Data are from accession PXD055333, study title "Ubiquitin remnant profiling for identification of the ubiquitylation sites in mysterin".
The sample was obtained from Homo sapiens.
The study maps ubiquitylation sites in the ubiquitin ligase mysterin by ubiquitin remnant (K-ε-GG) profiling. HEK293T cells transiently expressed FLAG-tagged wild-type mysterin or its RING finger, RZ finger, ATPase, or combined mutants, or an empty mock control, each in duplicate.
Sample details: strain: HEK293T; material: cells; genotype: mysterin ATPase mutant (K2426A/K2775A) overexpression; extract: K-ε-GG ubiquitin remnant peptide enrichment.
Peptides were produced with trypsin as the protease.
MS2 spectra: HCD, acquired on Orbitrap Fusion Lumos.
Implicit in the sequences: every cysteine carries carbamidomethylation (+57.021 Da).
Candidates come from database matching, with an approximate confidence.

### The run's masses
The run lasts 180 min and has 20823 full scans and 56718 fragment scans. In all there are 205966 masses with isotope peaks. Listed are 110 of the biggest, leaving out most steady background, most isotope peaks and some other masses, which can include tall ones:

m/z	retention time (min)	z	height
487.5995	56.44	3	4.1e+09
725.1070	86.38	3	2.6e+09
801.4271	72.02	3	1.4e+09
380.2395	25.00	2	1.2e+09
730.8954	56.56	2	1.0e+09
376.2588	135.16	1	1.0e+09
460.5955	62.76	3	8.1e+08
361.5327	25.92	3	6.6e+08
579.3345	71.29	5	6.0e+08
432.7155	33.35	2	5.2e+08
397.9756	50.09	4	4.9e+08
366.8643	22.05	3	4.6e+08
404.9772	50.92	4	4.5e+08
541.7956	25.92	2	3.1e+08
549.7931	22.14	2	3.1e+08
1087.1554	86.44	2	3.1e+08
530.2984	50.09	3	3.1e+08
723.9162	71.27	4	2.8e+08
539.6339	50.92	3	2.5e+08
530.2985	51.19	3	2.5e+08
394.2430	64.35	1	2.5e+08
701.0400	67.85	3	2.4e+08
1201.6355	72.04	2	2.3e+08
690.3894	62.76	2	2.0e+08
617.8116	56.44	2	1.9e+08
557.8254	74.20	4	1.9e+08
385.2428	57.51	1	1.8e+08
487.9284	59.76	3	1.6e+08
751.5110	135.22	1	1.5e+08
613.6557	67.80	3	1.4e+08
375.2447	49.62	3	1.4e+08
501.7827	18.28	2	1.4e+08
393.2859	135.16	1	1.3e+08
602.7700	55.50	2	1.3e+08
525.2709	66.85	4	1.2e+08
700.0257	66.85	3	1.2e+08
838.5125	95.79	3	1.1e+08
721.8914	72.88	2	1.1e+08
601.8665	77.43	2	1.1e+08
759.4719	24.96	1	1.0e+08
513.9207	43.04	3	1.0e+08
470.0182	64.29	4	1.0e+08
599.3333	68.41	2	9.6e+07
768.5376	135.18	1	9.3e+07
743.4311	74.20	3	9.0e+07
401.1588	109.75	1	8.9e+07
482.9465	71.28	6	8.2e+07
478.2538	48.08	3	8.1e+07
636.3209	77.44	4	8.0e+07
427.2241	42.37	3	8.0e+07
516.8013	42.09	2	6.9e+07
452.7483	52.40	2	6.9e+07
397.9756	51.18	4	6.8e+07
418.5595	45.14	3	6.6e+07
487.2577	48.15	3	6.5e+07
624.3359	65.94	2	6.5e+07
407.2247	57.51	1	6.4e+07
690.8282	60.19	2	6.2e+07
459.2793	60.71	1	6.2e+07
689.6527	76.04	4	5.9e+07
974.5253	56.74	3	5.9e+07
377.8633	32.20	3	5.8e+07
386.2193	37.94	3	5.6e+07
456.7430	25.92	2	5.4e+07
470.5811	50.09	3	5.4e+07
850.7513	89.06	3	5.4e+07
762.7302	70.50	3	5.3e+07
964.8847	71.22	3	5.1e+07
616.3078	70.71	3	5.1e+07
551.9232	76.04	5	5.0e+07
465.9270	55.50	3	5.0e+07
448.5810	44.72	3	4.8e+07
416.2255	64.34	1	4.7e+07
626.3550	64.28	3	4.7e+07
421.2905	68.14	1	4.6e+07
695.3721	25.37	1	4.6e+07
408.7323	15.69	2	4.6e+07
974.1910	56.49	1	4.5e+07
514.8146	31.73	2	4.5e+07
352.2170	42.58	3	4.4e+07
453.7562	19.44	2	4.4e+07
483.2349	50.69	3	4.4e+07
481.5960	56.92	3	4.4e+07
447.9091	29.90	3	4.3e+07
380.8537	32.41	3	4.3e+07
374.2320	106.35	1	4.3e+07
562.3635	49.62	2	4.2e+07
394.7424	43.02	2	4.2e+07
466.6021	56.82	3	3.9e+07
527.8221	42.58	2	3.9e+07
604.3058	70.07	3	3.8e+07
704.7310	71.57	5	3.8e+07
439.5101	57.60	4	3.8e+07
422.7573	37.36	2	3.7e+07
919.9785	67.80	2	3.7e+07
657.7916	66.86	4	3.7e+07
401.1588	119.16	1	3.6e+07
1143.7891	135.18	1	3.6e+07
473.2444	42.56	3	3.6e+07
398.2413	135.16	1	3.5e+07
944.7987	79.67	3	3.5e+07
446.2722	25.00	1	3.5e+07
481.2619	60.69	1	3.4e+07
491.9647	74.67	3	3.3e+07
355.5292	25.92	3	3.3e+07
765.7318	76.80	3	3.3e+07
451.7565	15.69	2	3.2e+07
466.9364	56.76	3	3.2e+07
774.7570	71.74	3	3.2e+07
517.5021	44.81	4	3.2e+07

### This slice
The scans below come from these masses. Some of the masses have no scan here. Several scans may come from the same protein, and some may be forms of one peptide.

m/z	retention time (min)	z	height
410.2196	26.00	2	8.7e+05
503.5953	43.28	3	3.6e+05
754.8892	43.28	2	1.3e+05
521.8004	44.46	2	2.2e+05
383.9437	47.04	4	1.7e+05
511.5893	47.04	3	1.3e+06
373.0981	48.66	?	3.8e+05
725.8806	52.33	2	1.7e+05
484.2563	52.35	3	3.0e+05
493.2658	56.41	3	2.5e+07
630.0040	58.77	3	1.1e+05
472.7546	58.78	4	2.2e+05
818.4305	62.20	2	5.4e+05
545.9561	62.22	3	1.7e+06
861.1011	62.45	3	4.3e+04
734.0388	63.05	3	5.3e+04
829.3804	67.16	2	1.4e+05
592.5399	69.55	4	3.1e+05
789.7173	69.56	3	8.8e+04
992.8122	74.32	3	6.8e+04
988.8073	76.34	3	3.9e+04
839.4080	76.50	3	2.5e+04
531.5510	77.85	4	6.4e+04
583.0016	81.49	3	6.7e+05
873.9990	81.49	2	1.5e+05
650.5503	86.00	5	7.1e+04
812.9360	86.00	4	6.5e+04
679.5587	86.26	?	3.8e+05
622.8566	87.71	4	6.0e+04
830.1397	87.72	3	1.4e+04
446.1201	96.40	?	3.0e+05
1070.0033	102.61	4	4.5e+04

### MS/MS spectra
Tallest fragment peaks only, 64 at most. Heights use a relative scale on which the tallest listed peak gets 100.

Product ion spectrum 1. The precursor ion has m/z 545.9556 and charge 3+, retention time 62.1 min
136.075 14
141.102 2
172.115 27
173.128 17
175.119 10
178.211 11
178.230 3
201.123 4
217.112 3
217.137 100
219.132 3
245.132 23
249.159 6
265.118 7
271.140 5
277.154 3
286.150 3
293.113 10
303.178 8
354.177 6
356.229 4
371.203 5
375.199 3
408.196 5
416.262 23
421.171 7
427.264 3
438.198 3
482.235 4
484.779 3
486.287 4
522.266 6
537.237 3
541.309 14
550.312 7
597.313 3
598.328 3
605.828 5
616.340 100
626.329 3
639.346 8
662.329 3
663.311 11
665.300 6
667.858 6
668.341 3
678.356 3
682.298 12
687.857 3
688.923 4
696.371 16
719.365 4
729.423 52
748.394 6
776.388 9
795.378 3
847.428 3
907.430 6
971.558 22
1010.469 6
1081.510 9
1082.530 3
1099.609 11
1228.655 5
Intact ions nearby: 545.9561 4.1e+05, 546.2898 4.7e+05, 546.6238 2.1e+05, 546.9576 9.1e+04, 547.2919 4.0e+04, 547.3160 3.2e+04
Interpreted peaks: y1 +R = 175.119 | y2 +Q = 303.178 | y3 +L = 416.262 | y5 +AE = 616.340 | y6 +I = 729.423 | y7 +K(gg) = 971.558 | y7^2 = 486.287 | y8 +Q = 1099.609 | y8^2 = 550.312 | y9 +E = 1228.655 | y10^2 +Y = 696.371 | b2 +MI = 245.132 | b3 +Y = 408.196 | b4 +E = 537.237 | b5 +Q = 665.300 | b6 +K(gg) = 907.430 | y2-NH3 = 286.150 | y5-H2O = 598.328 | y8-H2O^2 = 541.309 | y9-H2O^2 = 605.828 | y10-NH3^2 = 687.857 | a2 = 217.137 | int(IY-CO) = 249.159 | int(YE-CO) = 265.118 | int(IY) = 277.154 | int(YE) = 293.113 | int(K(gg)I) = 356.229 | int(QK(gg)) = 371.203 | int(YEQ) = 421.171 | int(K(gg)IA) = 427.264 | int(YEQK(gg)) = 663.311 | immonium Y = 136.075
Sequence: MIYEQK(gg)IAELQR
Chance of being right: 0.99
Alternatives: none

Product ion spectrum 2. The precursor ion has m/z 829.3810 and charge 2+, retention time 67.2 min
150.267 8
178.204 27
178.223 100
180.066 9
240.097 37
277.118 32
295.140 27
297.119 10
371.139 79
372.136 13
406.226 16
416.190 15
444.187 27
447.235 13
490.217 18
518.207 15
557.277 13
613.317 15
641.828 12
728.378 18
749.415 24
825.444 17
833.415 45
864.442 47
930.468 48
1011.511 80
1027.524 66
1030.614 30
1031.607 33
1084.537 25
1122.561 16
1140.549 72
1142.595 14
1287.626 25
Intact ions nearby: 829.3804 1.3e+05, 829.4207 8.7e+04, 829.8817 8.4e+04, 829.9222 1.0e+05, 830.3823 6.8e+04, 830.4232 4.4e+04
Interpreted peaks: y4 = 406.226 | y6 +TK(gg) = 749.415 | y7 +D = 864.442 | y8 +F = 1011.511 | y9 +E = 1140.549 | y10 +F = 1287.626 | b2 +(pyro)-QQ = 240.097 | b3 +M = 371.139 | b4 +F = 518.207
Sequence: (pyro)-QQMFEFDTK(gg)TSAK
Chance of being right: 0.95
Alternatives: none

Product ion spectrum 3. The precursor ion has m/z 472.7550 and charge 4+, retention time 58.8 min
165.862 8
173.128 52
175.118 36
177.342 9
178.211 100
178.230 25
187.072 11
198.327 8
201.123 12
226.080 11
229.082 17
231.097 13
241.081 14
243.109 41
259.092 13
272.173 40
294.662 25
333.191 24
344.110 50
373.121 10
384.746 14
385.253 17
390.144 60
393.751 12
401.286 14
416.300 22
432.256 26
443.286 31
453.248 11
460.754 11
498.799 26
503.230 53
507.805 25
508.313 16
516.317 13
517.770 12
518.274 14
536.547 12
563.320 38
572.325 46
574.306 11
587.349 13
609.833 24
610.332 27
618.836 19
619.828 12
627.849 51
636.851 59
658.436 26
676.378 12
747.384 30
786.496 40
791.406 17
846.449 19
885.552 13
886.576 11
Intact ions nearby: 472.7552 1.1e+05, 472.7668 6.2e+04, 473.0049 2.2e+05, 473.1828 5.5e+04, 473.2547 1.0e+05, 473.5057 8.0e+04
Interpreted peaks: y1 +R = 175.118 | y3 +LK = 416.300 | y4 +K(gg) = 658.436 | y5 +Q = 786.496 | y5^2 = 393.751 | y6 +V = 885.552 | y6^2 = 443.286 | y7^2 +E = 507.805 | y8^2 +E = 572.325 | y9^2 +E = 636.851 | b2 +NQ = 243.109 | b3 +M(ox) = 390.144 | b4 +L = 503.230 | y7-H2O^2 = 498.799 | y8-H2O^2 = 563.320 | y9-H2O^2 = 627.849 | b2-NH3 = 226.080 | b3-NH3 = 373.121 | int(EE-CO) = 231.097 | int(EE-H2O) = 241.081 | int(EE) = 259.092
Sequence: NQM(ox)LIEEEVQK(gg)LKR
Chance of being right: 0.95
Alternatives: none

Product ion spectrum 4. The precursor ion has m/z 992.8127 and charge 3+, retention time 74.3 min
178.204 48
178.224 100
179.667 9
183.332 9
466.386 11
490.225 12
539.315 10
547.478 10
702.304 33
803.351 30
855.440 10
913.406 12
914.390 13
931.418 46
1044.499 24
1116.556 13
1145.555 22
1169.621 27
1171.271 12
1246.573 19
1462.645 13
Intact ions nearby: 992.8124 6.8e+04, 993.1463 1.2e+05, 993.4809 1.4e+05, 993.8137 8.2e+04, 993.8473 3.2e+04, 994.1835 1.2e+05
Interpreted peaks: y4 = 490.225 | y6 +PD = 702.304 | y7 +T = 803.351 | y8 +Q = 931.418 | y9 +I = 1044.499 | y10 +T = 1145.555 | y11 +T = 1246.573 | y13 +SE = 1462.645 | b11 = 1116.556 | y8-H2O = 913.406 | y8-NH3 = 914.390
Sequence: GCVGGAK(gg)SATIVADLSETTIQTPDGEER
Chance of being right: 0.90
Alternatives: none

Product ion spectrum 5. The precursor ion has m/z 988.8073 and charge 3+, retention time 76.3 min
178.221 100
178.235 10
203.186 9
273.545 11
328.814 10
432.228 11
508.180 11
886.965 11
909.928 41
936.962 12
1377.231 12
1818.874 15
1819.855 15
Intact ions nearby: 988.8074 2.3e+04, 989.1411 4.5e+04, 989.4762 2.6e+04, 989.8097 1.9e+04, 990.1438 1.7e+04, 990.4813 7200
Interpreted peaks: y3 +EQR = 432.228 | y15 = 1818.874 | y15^2 = 909.928
Sequence: VSGSATGTVSDLAPGQSGMDDMK(gg)LLEQR
Chance of being right: 0.60
Alternatives: none

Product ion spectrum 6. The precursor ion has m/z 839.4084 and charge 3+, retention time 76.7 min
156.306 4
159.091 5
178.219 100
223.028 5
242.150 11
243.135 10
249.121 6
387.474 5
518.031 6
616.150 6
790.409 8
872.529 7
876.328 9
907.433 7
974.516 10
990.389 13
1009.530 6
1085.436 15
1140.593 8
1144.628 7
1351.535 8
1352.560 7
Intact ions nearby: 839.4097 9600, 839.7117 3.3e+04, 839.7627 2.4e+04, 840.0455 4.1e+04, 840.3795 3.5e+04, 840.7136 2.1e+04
Interpreted peaks: y7 = 790.409 | y9 +AL = 974.516 | y11 +GL = 1144.628 | b16^2 = 907.433 | a2 = 249.121
Sequence: EFSQSFDAAM(ox)K(gg)GLALSNSDVIR
Chance of being right: 0.60
Alternatives: none

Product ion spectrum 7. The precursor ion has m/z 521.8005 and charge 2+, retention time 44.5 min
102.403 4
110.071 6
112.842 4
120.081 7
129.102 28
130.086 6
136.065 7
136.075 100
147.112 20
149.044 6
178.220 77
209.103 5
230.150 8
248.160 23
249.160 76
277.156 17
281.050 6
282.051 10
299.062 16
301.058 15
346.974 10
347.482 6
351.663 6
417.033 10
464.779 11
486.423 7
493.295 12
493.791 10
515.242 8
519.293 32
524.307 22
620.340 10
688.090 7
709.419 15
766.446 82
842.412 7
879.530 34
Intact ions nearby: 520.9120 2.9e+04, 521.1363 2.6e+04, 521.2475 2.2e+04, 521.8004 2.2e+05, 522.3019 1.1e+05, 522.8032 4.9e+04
Interpreted peaks: y1 +K = 147.112 | y2 +T = 248.160 | y4 +YL = 524.307 | y5 +K(gg) = 766.446 | y6 +L = 879.530 | b2 +YL = 277.156 | b3 +K(gg) = 519.293 | y1-H2O = 129.102 | y1-NH3 = 130.086 | y2-H2O = 230.150 | a2 = 249.160 | int(K(gg)YLT) = 620.340 | immonium Y = 136.075
Sequence: YLK(gg)YLTK
Chance of being right: 0.99
Alternatives: none

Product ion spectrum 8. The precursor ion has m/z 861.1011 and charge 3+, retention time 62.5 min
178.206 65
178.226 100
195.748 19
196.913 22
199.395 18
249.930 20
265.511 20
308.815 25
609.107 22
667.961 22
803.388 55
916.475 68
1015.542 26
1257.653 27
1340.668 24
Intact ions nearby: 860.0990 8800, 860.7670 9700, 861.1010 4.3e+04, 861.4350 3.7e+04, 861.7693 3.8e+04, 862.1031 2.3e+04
Interpreted peaks: y6 = 803.388 | y7 +I = 916.475 | y8 +V = 1015.542 | y11 +PNN = 1340.668
Sequence: VVNQGTGK(gg)DLDPNNVIIEQEER
Chance of being right: 0.60
Alternatives: none

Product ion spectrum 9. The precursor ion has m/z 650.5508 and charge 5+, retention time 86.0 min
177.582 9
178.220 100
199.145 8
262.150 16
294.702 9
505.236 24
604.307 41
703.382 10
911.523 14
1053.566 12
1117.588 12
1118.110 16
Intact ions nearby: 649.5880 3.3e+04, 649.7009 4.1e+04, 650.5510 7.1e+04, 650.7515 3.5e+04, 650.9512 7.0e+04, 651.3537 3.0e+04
Interpreted peaks: y2 +SR = 262.150 | y4 +QD = 505.236 | y5 +V = 604.307 | y6 +V = 703.382 | b14^2 = 911.523 | b18^2 = 1117.588 | int(VV) = 199.145
Sequence: LKPVHGLIFLFK(gg)WQPGEEPAGSVVQDSR
Chance of being right: 0.35
Alternatives: LK(gg)PVHGLIFLFKWQPGEEPAGSVVQDSR 0.25

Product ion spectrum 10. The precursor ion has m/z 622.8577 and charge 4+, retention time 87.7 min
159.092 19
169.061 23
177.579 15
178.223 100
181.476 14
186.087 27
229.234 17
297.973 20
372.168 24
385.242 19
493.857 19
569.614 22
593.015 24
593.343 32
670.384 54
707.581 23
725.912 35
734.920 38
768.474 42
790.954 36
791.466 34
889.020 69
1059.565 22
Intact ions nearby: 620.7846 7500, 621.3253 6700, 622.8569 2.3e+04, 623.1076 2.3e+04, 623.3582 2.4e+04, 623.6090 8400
Interpreted peaks: y7 = 768.474 | y11^2 = 670.384 | y13^2 +LQ = 790.954 | y15^2 +PV = 889.020 | y15^3 = 593.015 | b2 +GQ = 186.087 | b3 +W = 372.168 | y12-NH3^2 = 725.912 | b2-NH3 = 169.061 | immonium W = 159.092
Sequence: GQWINLPVLQLTK(gg)DPLKTPGR
Chance of being right: 0.90
Alternatives: none

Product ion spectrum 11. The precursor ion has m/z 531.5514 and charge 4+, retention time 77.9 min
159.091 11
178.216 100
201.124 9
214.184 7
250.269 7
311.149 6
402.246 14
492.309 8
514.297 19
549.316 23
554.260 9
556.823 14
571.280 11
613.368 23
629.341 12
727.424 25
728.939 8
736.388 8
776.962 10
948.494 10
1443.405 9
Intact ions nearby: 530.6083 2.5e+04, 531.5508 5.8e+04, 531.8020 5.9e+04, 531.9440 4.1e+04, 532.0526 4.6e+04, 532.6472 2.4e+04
Interpreted peaks: y4 = 514.297 | y7^2 +K(gg)VK = 492.309 | y8^2 +E = 556.823 | y9^2 +I = 613.368 | y11^2 +DI = 727.424 | y12^2 +V = 776.962 | b5 = 571.280 | b5-NH3 = 554.260
Sequence: SNQQLVDIIEK(gg)VKPEIR
Chance of being right: 0.65
Alternatives: SNQQLVDIIEKVK(gg)PEIR 0.25

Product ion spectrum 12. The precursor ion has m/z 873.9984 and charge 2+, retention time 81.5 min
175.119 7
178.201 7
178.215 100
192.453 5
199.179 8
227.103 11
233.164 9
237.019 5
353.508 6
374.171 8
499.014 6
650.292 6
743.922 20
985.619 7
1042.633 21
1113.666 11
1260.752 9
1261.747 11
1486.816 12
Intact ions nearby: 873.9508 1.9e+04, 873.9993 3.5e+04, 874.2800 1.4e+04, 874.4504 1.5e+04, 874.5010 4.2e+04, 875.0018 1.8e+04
Interpreted peaks: y1 +R = 175.119 | y7 = 985.619 | y8 +G = 1042.633 | y9 +A = 1113.666 | y10 +F = 1260.752 | y12 +PE = 1486.816 | y12^2 = 743.922 | a2 = 233.164 | int(PEF) = 374.171 | y10 isotope = 1261.747
Sequence: FLPEFAGTQLK(gg)ILR
Chance of being right: 0.90
Alternatives: none

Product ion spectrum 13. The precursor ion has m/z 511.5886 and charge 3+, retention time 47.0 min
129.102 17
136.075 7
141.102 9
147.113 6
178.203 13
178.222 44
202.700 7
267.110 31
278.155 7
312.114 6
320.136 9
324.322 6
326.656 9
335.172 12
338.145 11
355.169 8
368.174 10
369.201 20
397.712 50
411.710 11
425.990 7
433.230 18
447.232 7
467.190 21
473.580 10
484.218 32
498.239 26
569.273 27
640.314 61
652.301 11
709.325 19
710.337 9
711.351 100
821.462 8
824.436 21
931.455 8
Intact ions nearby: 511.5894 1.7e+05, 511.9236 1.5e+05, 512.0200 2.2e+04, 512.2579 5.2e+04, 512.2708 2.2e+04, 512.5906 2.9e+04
Interpreted peaks: y1 +K = 147.113 | y2 +M = 278.155 | y3 +G = 335.172 | y4 +Y = 498.239 | y5 +A = 569.273 | y6 +A = 640.314 | y7 +A = 711.351 | y8 +L = 824.436 | b2 +HE = 267.110 | b3 +A = 338.145 | b4 +E = 467.190 | b5 +K(gg) = 709.325 | b5^2 = 355.169 | b6^2 +L = 411.710 | b7^2 +A = 447.232 | y1-H2O = 129.102 | b3-H2O = 320.136 | immonium Y = 136.075
Sequence: HEAEK(gg)LAAAYGMK
Chance of being right: 0.99
Alternatives: none

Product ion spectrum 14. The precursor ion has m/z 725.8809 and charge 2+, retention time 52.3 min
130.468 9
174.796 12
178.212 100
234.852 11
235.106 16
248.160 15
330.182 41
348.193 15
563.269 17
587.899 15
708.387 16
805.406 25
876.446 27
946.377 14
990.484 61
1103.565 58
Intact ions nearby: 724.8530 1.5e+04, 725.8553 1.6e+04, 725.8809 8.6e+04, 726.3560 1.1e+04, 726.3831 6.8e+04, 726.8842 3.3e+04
Interpreted peaks: y2 +TK = 248.160 | y5 +GEE = 563.269 | y6 +K(gg) = 805.406 | y7 +A = 876.446 | y8 +N = 990.484 | y9 +L = 1103.565 | b2 +FS = 235.106 | b3 +I = 348.193 | b3-H2O = 330.182
Sequence: FSILNAK(gg)GEETK
Chance of being right: 0.99
Alternatives: none

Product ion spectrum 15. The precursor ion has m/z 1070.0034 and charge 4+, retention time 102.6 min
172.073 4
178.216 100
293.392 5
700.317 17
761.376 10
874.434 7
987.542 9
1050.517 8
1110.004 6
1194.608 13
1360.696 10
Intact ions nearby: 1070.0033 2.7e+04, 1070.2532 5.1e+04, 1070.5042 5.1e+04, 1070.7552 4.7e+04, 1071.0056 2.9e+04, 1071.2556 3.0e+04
Interpreted peaks: y6 = 761.376 | y8 +LI = 987.542 | y11 +NQM = 1360.696 | y20^2 = 1194.608 | b6 = 700.317 | y17-NH3^2 = 1050.517
Sequence: QLAEEEPMDTDQGNSMLSAIQSEVAK(gg)NQMLIEEEVQK
Chance of being right: 0.60
Alternatives: none

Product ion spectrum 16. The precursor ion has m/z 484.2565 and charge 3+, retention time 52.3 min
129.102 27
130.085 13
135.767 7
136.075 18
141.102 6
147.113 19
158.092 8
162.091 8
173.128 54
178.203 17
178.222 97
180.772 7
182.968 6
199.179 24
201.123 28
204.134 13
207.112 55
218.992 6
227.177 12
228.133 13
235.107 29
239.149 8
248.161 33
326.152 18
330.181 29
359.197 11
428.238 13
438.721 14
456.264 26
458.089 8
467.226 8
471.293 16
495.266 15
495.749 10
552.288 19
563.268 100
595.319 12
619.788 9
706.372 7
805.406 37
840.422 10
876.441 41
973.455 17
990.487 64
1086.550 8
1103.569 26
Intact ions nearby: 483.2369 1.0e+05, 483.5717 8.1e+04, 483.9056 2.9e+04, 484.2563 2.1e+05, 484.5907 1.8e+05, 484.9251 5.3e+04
The same neutral mass as scan 14, at another charge and at about the same time. Recurring here: that scan's b2, y2, y5, y6, y7, y8 and y9.
Interpreted peaks: y1 +K = 147.113 | y2 +T = 248.161 | y5 +GEE = 563.268 | y6 +K(gg) = 805.406 | y7 +A = 876.441 | y7^2 = 438.721 | y8 +N = 990.487 | y8^2 = 495.749 | y9 +L = 1103.569 | y9^2 = 552.288 | b2 +FS = 235.107 | y1-H2O = 129.102 | y1-NH3 = 130.085 | y8-NH3 = 973.455 | y9-NH3 = 1086.550 | b3-H2O = 330.181 | a2 = 207.112 | int(SI-CO) = 173.128 | int(IL-CO) = 199.179 | int(SI) = 201.123 | int(IL) = 227.177 | int(LN) = 228.133
Sequence: FSILNAK(gg)GEETK
Chance of being right: 0.99
Alternatives: none

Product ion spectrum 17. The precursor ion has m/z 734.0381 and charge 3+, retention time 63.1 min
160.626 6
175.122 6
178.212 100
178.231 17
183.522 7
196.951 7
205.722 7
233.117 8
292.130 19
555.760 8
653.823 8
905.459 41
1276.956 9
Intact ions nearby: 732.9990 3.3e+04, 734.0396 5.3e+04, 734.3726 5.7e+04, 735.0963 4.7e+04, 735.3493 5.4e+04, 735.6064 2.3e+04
Interpreted peaks: y1 +R = 175.122 | b3 +SGF = 292.130 | b16^2 = 905.459
Sequence: SGFVPNVVHSSEEVVK(gg)SER
Chance of being right: 0.60
Alternatives: none

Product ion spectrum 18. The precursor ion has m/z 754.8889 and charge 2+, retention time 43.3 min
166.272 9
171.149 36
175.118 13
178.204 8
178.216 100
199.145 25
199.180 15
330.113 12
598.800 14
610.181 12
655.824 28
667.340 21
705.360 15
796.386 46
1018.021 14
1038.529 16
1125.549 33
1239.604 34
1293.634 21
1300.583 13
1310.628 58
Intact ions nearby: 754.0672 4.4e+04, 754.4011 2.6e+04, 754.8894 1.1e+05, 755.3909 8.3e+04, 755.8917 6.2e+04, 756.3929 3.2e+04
Interpreted peaks: y1 +R = 175.118 | y5 = 667.340 | y6 +E = 796.386 | y7 +K(gg) = 1038.529 | y8 +S = 1125.549 | y9 +N = 1239.604 | y10 +A = 1310.628 | y10^2 = 655.824 | y11^2 +V = 705.360 | b2 +VV = 199.145 | a2 = 171.149
Sequence: VVANSK(gg)ESYELR
Chance of being right: 0.99
Alternatives: none

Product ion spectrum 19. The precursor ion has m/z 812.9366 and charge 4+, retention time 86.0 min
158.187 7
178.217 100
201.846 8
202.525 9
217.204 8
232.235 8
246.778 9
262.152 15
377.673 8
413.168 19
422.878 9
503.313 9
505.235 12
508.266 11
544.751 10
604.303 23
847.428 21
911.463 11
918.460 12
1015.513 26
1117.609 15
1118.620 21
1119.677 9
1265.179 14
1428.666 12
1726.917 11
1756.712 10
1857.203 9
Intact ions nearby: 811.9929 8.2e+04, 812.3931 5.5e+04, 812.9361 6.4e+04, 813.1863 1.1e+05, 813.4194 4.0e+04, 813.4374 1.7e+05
Interpreted peaks: y2 +SR = 262.152 | y4 +QD = 505.235 | y5 +V = 604.303 | y8 +GSV = 847.428 | y9 +A = 918.460 | y10 +P = 1015.513 | y10^2 = 508.266 | b9^2 = 503.313 | b18^2 = 1117.609 | b22-NH3^2 = 1265.179 | int(PGEE) = 413.168
Sequence: LKPVHGLIFLFK(gg)WQPGEEPAGSVVQDSR
Chance of being right: 0.50
Alternatives: LK(gg)PVHGLIFLFKWQPGEEPAGSVVQDSR 0.40

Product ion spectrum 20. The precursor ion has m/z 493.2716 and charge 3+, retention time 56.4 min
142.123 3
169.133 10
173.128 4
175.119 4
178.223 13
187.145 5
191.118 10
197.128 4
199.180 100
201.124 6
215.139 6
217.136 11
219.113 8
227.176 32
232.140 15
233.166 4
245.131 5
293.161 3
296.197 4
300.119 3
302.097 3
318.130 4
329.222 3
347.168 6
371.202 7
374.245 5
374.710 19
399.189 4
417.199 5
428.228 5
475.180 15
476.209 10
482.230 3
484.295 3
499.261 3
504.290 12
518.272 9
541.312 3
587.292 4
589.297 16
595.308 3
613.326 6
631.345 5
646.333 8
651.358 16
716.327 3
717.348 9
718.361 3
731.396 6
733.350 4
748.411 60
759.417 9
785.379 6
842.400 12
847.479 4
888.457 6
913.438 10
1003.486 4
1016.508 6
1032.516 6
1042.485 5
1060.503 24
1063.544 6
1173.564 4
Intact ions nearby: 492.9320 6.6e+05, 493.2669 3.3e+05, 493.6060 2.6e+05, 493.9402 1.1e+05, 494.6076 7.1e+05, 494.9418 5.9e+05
Interpreted peaks: y1 +R = 175.119 | y3 +SK(gg) = 504.290 | y4 +F = 651.358 | y5 +P = 748.411 | y5^2 = 374.710 | y6 +V = 847.479 | y8 +SE = 1063.544 | b2 +IT = 215.139 | b2-H2O = 197.128 | b3-H2O = 296.197 | b6-H2O = 613.326 | a2 = 187.145 | int(TSE-H2O) = 300.119 | int(TSE) = 318.130 | int(VTSE) = 417.199
Sequence: ITVTSEVPFSK(gg)R
Chance of being right: 0.99
Alternatives: none

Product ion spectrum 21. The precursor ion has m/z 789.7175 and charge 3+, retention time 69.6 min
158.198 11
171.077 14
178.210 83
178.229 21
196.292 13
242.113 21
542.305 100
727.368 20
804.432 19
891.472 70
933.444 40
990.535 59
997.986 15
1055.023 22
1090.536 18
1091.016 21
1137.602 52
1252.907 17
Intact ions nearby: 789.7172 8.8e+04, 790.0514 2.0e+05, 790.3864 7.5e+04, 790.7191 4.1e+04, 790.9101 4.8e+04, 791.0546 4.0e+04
Interpreted peaks: y5 = 542.305 | y7 +YV = 804.432 | y8 +S = 891.472 | y9 +V = 990.535 | y10 +F = 1137.602 | y16^2 = 933.444 | b2-H2O = 171.077 | b3-H2O = 242.113
Sequence: TSAK(gg)EEDAFHFVSYVPVNGR
Chance of being right: 0.90
Alternatives: none

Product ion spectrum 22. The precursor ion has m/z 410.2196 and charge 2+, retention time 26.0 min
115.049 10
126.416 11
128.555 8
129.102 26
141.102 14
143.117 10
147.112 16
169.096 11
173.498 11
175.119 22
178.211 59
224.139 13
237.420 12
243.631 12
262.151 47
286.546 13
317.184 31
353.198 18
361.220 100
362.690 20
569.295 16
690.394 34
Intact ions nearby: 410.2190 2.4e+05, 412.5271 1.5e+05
Interpreted peaks: nothing assigned
Sequence: not identified

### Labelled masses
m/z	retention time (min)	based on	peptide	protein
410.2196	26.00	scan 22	unknown	-
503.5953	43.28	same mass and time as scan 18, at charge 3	VVANSK(gg)ESYELR	RPL22
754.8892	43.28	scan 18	VVANSK(gg)ESYELR	RPL22
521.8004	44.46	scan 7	YLK(gg)YLTK	RPL22 (or a close relative)
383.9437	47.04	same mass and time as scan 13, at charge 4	HEAEK(gg)LAAAYGMK	RAB39B
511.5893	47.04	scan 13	HEAEK(gg)LAAAYGMK	RAB39B
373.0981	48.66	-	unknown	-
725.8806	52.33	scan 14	FSILNAK(gg)GEETK	SPOP
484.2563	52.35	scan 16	FSILNAK(gg)GEETK	SPOP
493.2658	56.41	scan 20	ITVTSEVPFSK(gg)R	RPL22
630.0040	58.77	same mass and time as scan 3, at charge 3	NQM(ox)LIEEEVQK(gg)LKR	UCHL5
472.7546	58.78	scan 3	NQM(ox)LIEEEVQK(gg)LKR	UCHL5
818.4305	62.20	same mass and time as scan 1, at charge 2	MIYEQK(gg)IAELQR	UCHL5
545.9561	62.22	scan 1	MIYEQK(gg)IAELQR	UCHL5
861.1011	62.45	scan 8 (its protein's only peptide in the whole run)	VVNQGTGK(gg)DLDPNNVIIEQEER (uncertain)	ZCCHC17, if the peptide is right (rests on one peptide)
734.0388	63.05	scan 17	SGFVPNVVHSSEEVVK(gg)SER (uncertain)	RAB39B, if the peptide is right
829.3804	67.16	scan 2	(pyro)-QQMFEFDTK(gg)TSAK	UCHL5
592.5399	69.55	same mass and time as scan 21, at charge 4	TSAK(gg)EEDAFHFVSYVPVNGR	UCHL5
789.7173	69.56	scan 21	TSAK(gg)EEDAFHFVSYVPVNGR	UCHL5
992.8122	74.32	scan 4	GCVGGAK(gg)SATIVADLSETTIQTPDGEER	AAAS
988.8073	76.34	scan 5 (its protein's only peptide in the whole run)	VSGSATGTVSDLAPGQSGMDDMK(gg)LLEQR (uncertain)	XAB2, if the peptide is right (rests on one peptide)
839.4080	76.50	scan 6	EFSQSFDAAM(ox)K(gg)GLALSNSDVIR (uncertain)	UCHL5, if the peptide is right
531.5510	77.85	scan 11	SNQQLVDIIEK(gg)VKPEIR (site uncertain)	PSME3
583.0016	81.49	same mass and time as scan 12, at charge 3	FLPEFAGTQLK(gg)ILR	APEX2
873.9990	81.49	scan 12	FLPEFAGTQLK(gg)ILR	APEX2
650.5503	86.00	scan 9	LKPVHGLIFLFK(gg)WQPGEEPAGSVVQDSR (only a guess)	UCHL5, if the peptide is right
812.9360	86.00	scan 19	LKPVHGLIFLFK(gg)WQPGEEPAGSVVQDSR (site uncertain)	UCHL5
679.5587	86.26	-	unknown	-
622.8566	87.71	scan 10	GQWINLPVLQLTK(gg)DPLKTPGR	AAAS
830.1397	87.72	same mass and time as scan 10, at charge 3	GQWINLPVLQLTK(gg)DPLKTPGR	AAAS
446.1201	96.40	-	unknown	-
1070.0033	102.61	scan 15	QLAEEEPMDTDQGNSMLSAIQSEVAK(gg)NQMLIEEEVQK (uncertain)	UCHL5, if the peptide is right

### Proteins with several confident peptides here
- Scans 1, 2, 3, 19 and 21: 5 peptides of Ubiquitin carboxyl-terminal hydrolase isozyme L5 (UCHL5, Q9Y5K5). These scans cover residues 46-73, 146-174, 229-240 and 267-280 of its 329 residues. Scans 6, 9 and 15 may belong here too.
- Scans 4 and 10: 2 peptides of Aladin (AAAS, Q9NRG9). These scans cover residues 40-60 and 367-394 of its 546 residues.
- Scans 7, 18 and 20: 3 peptides of Large ribosomal subunit protein eL22 (RPL22, P35268). These scans cover residues 70-88 and 102-113 of its 128 residues. 1 of the peptides could also come from a close relative.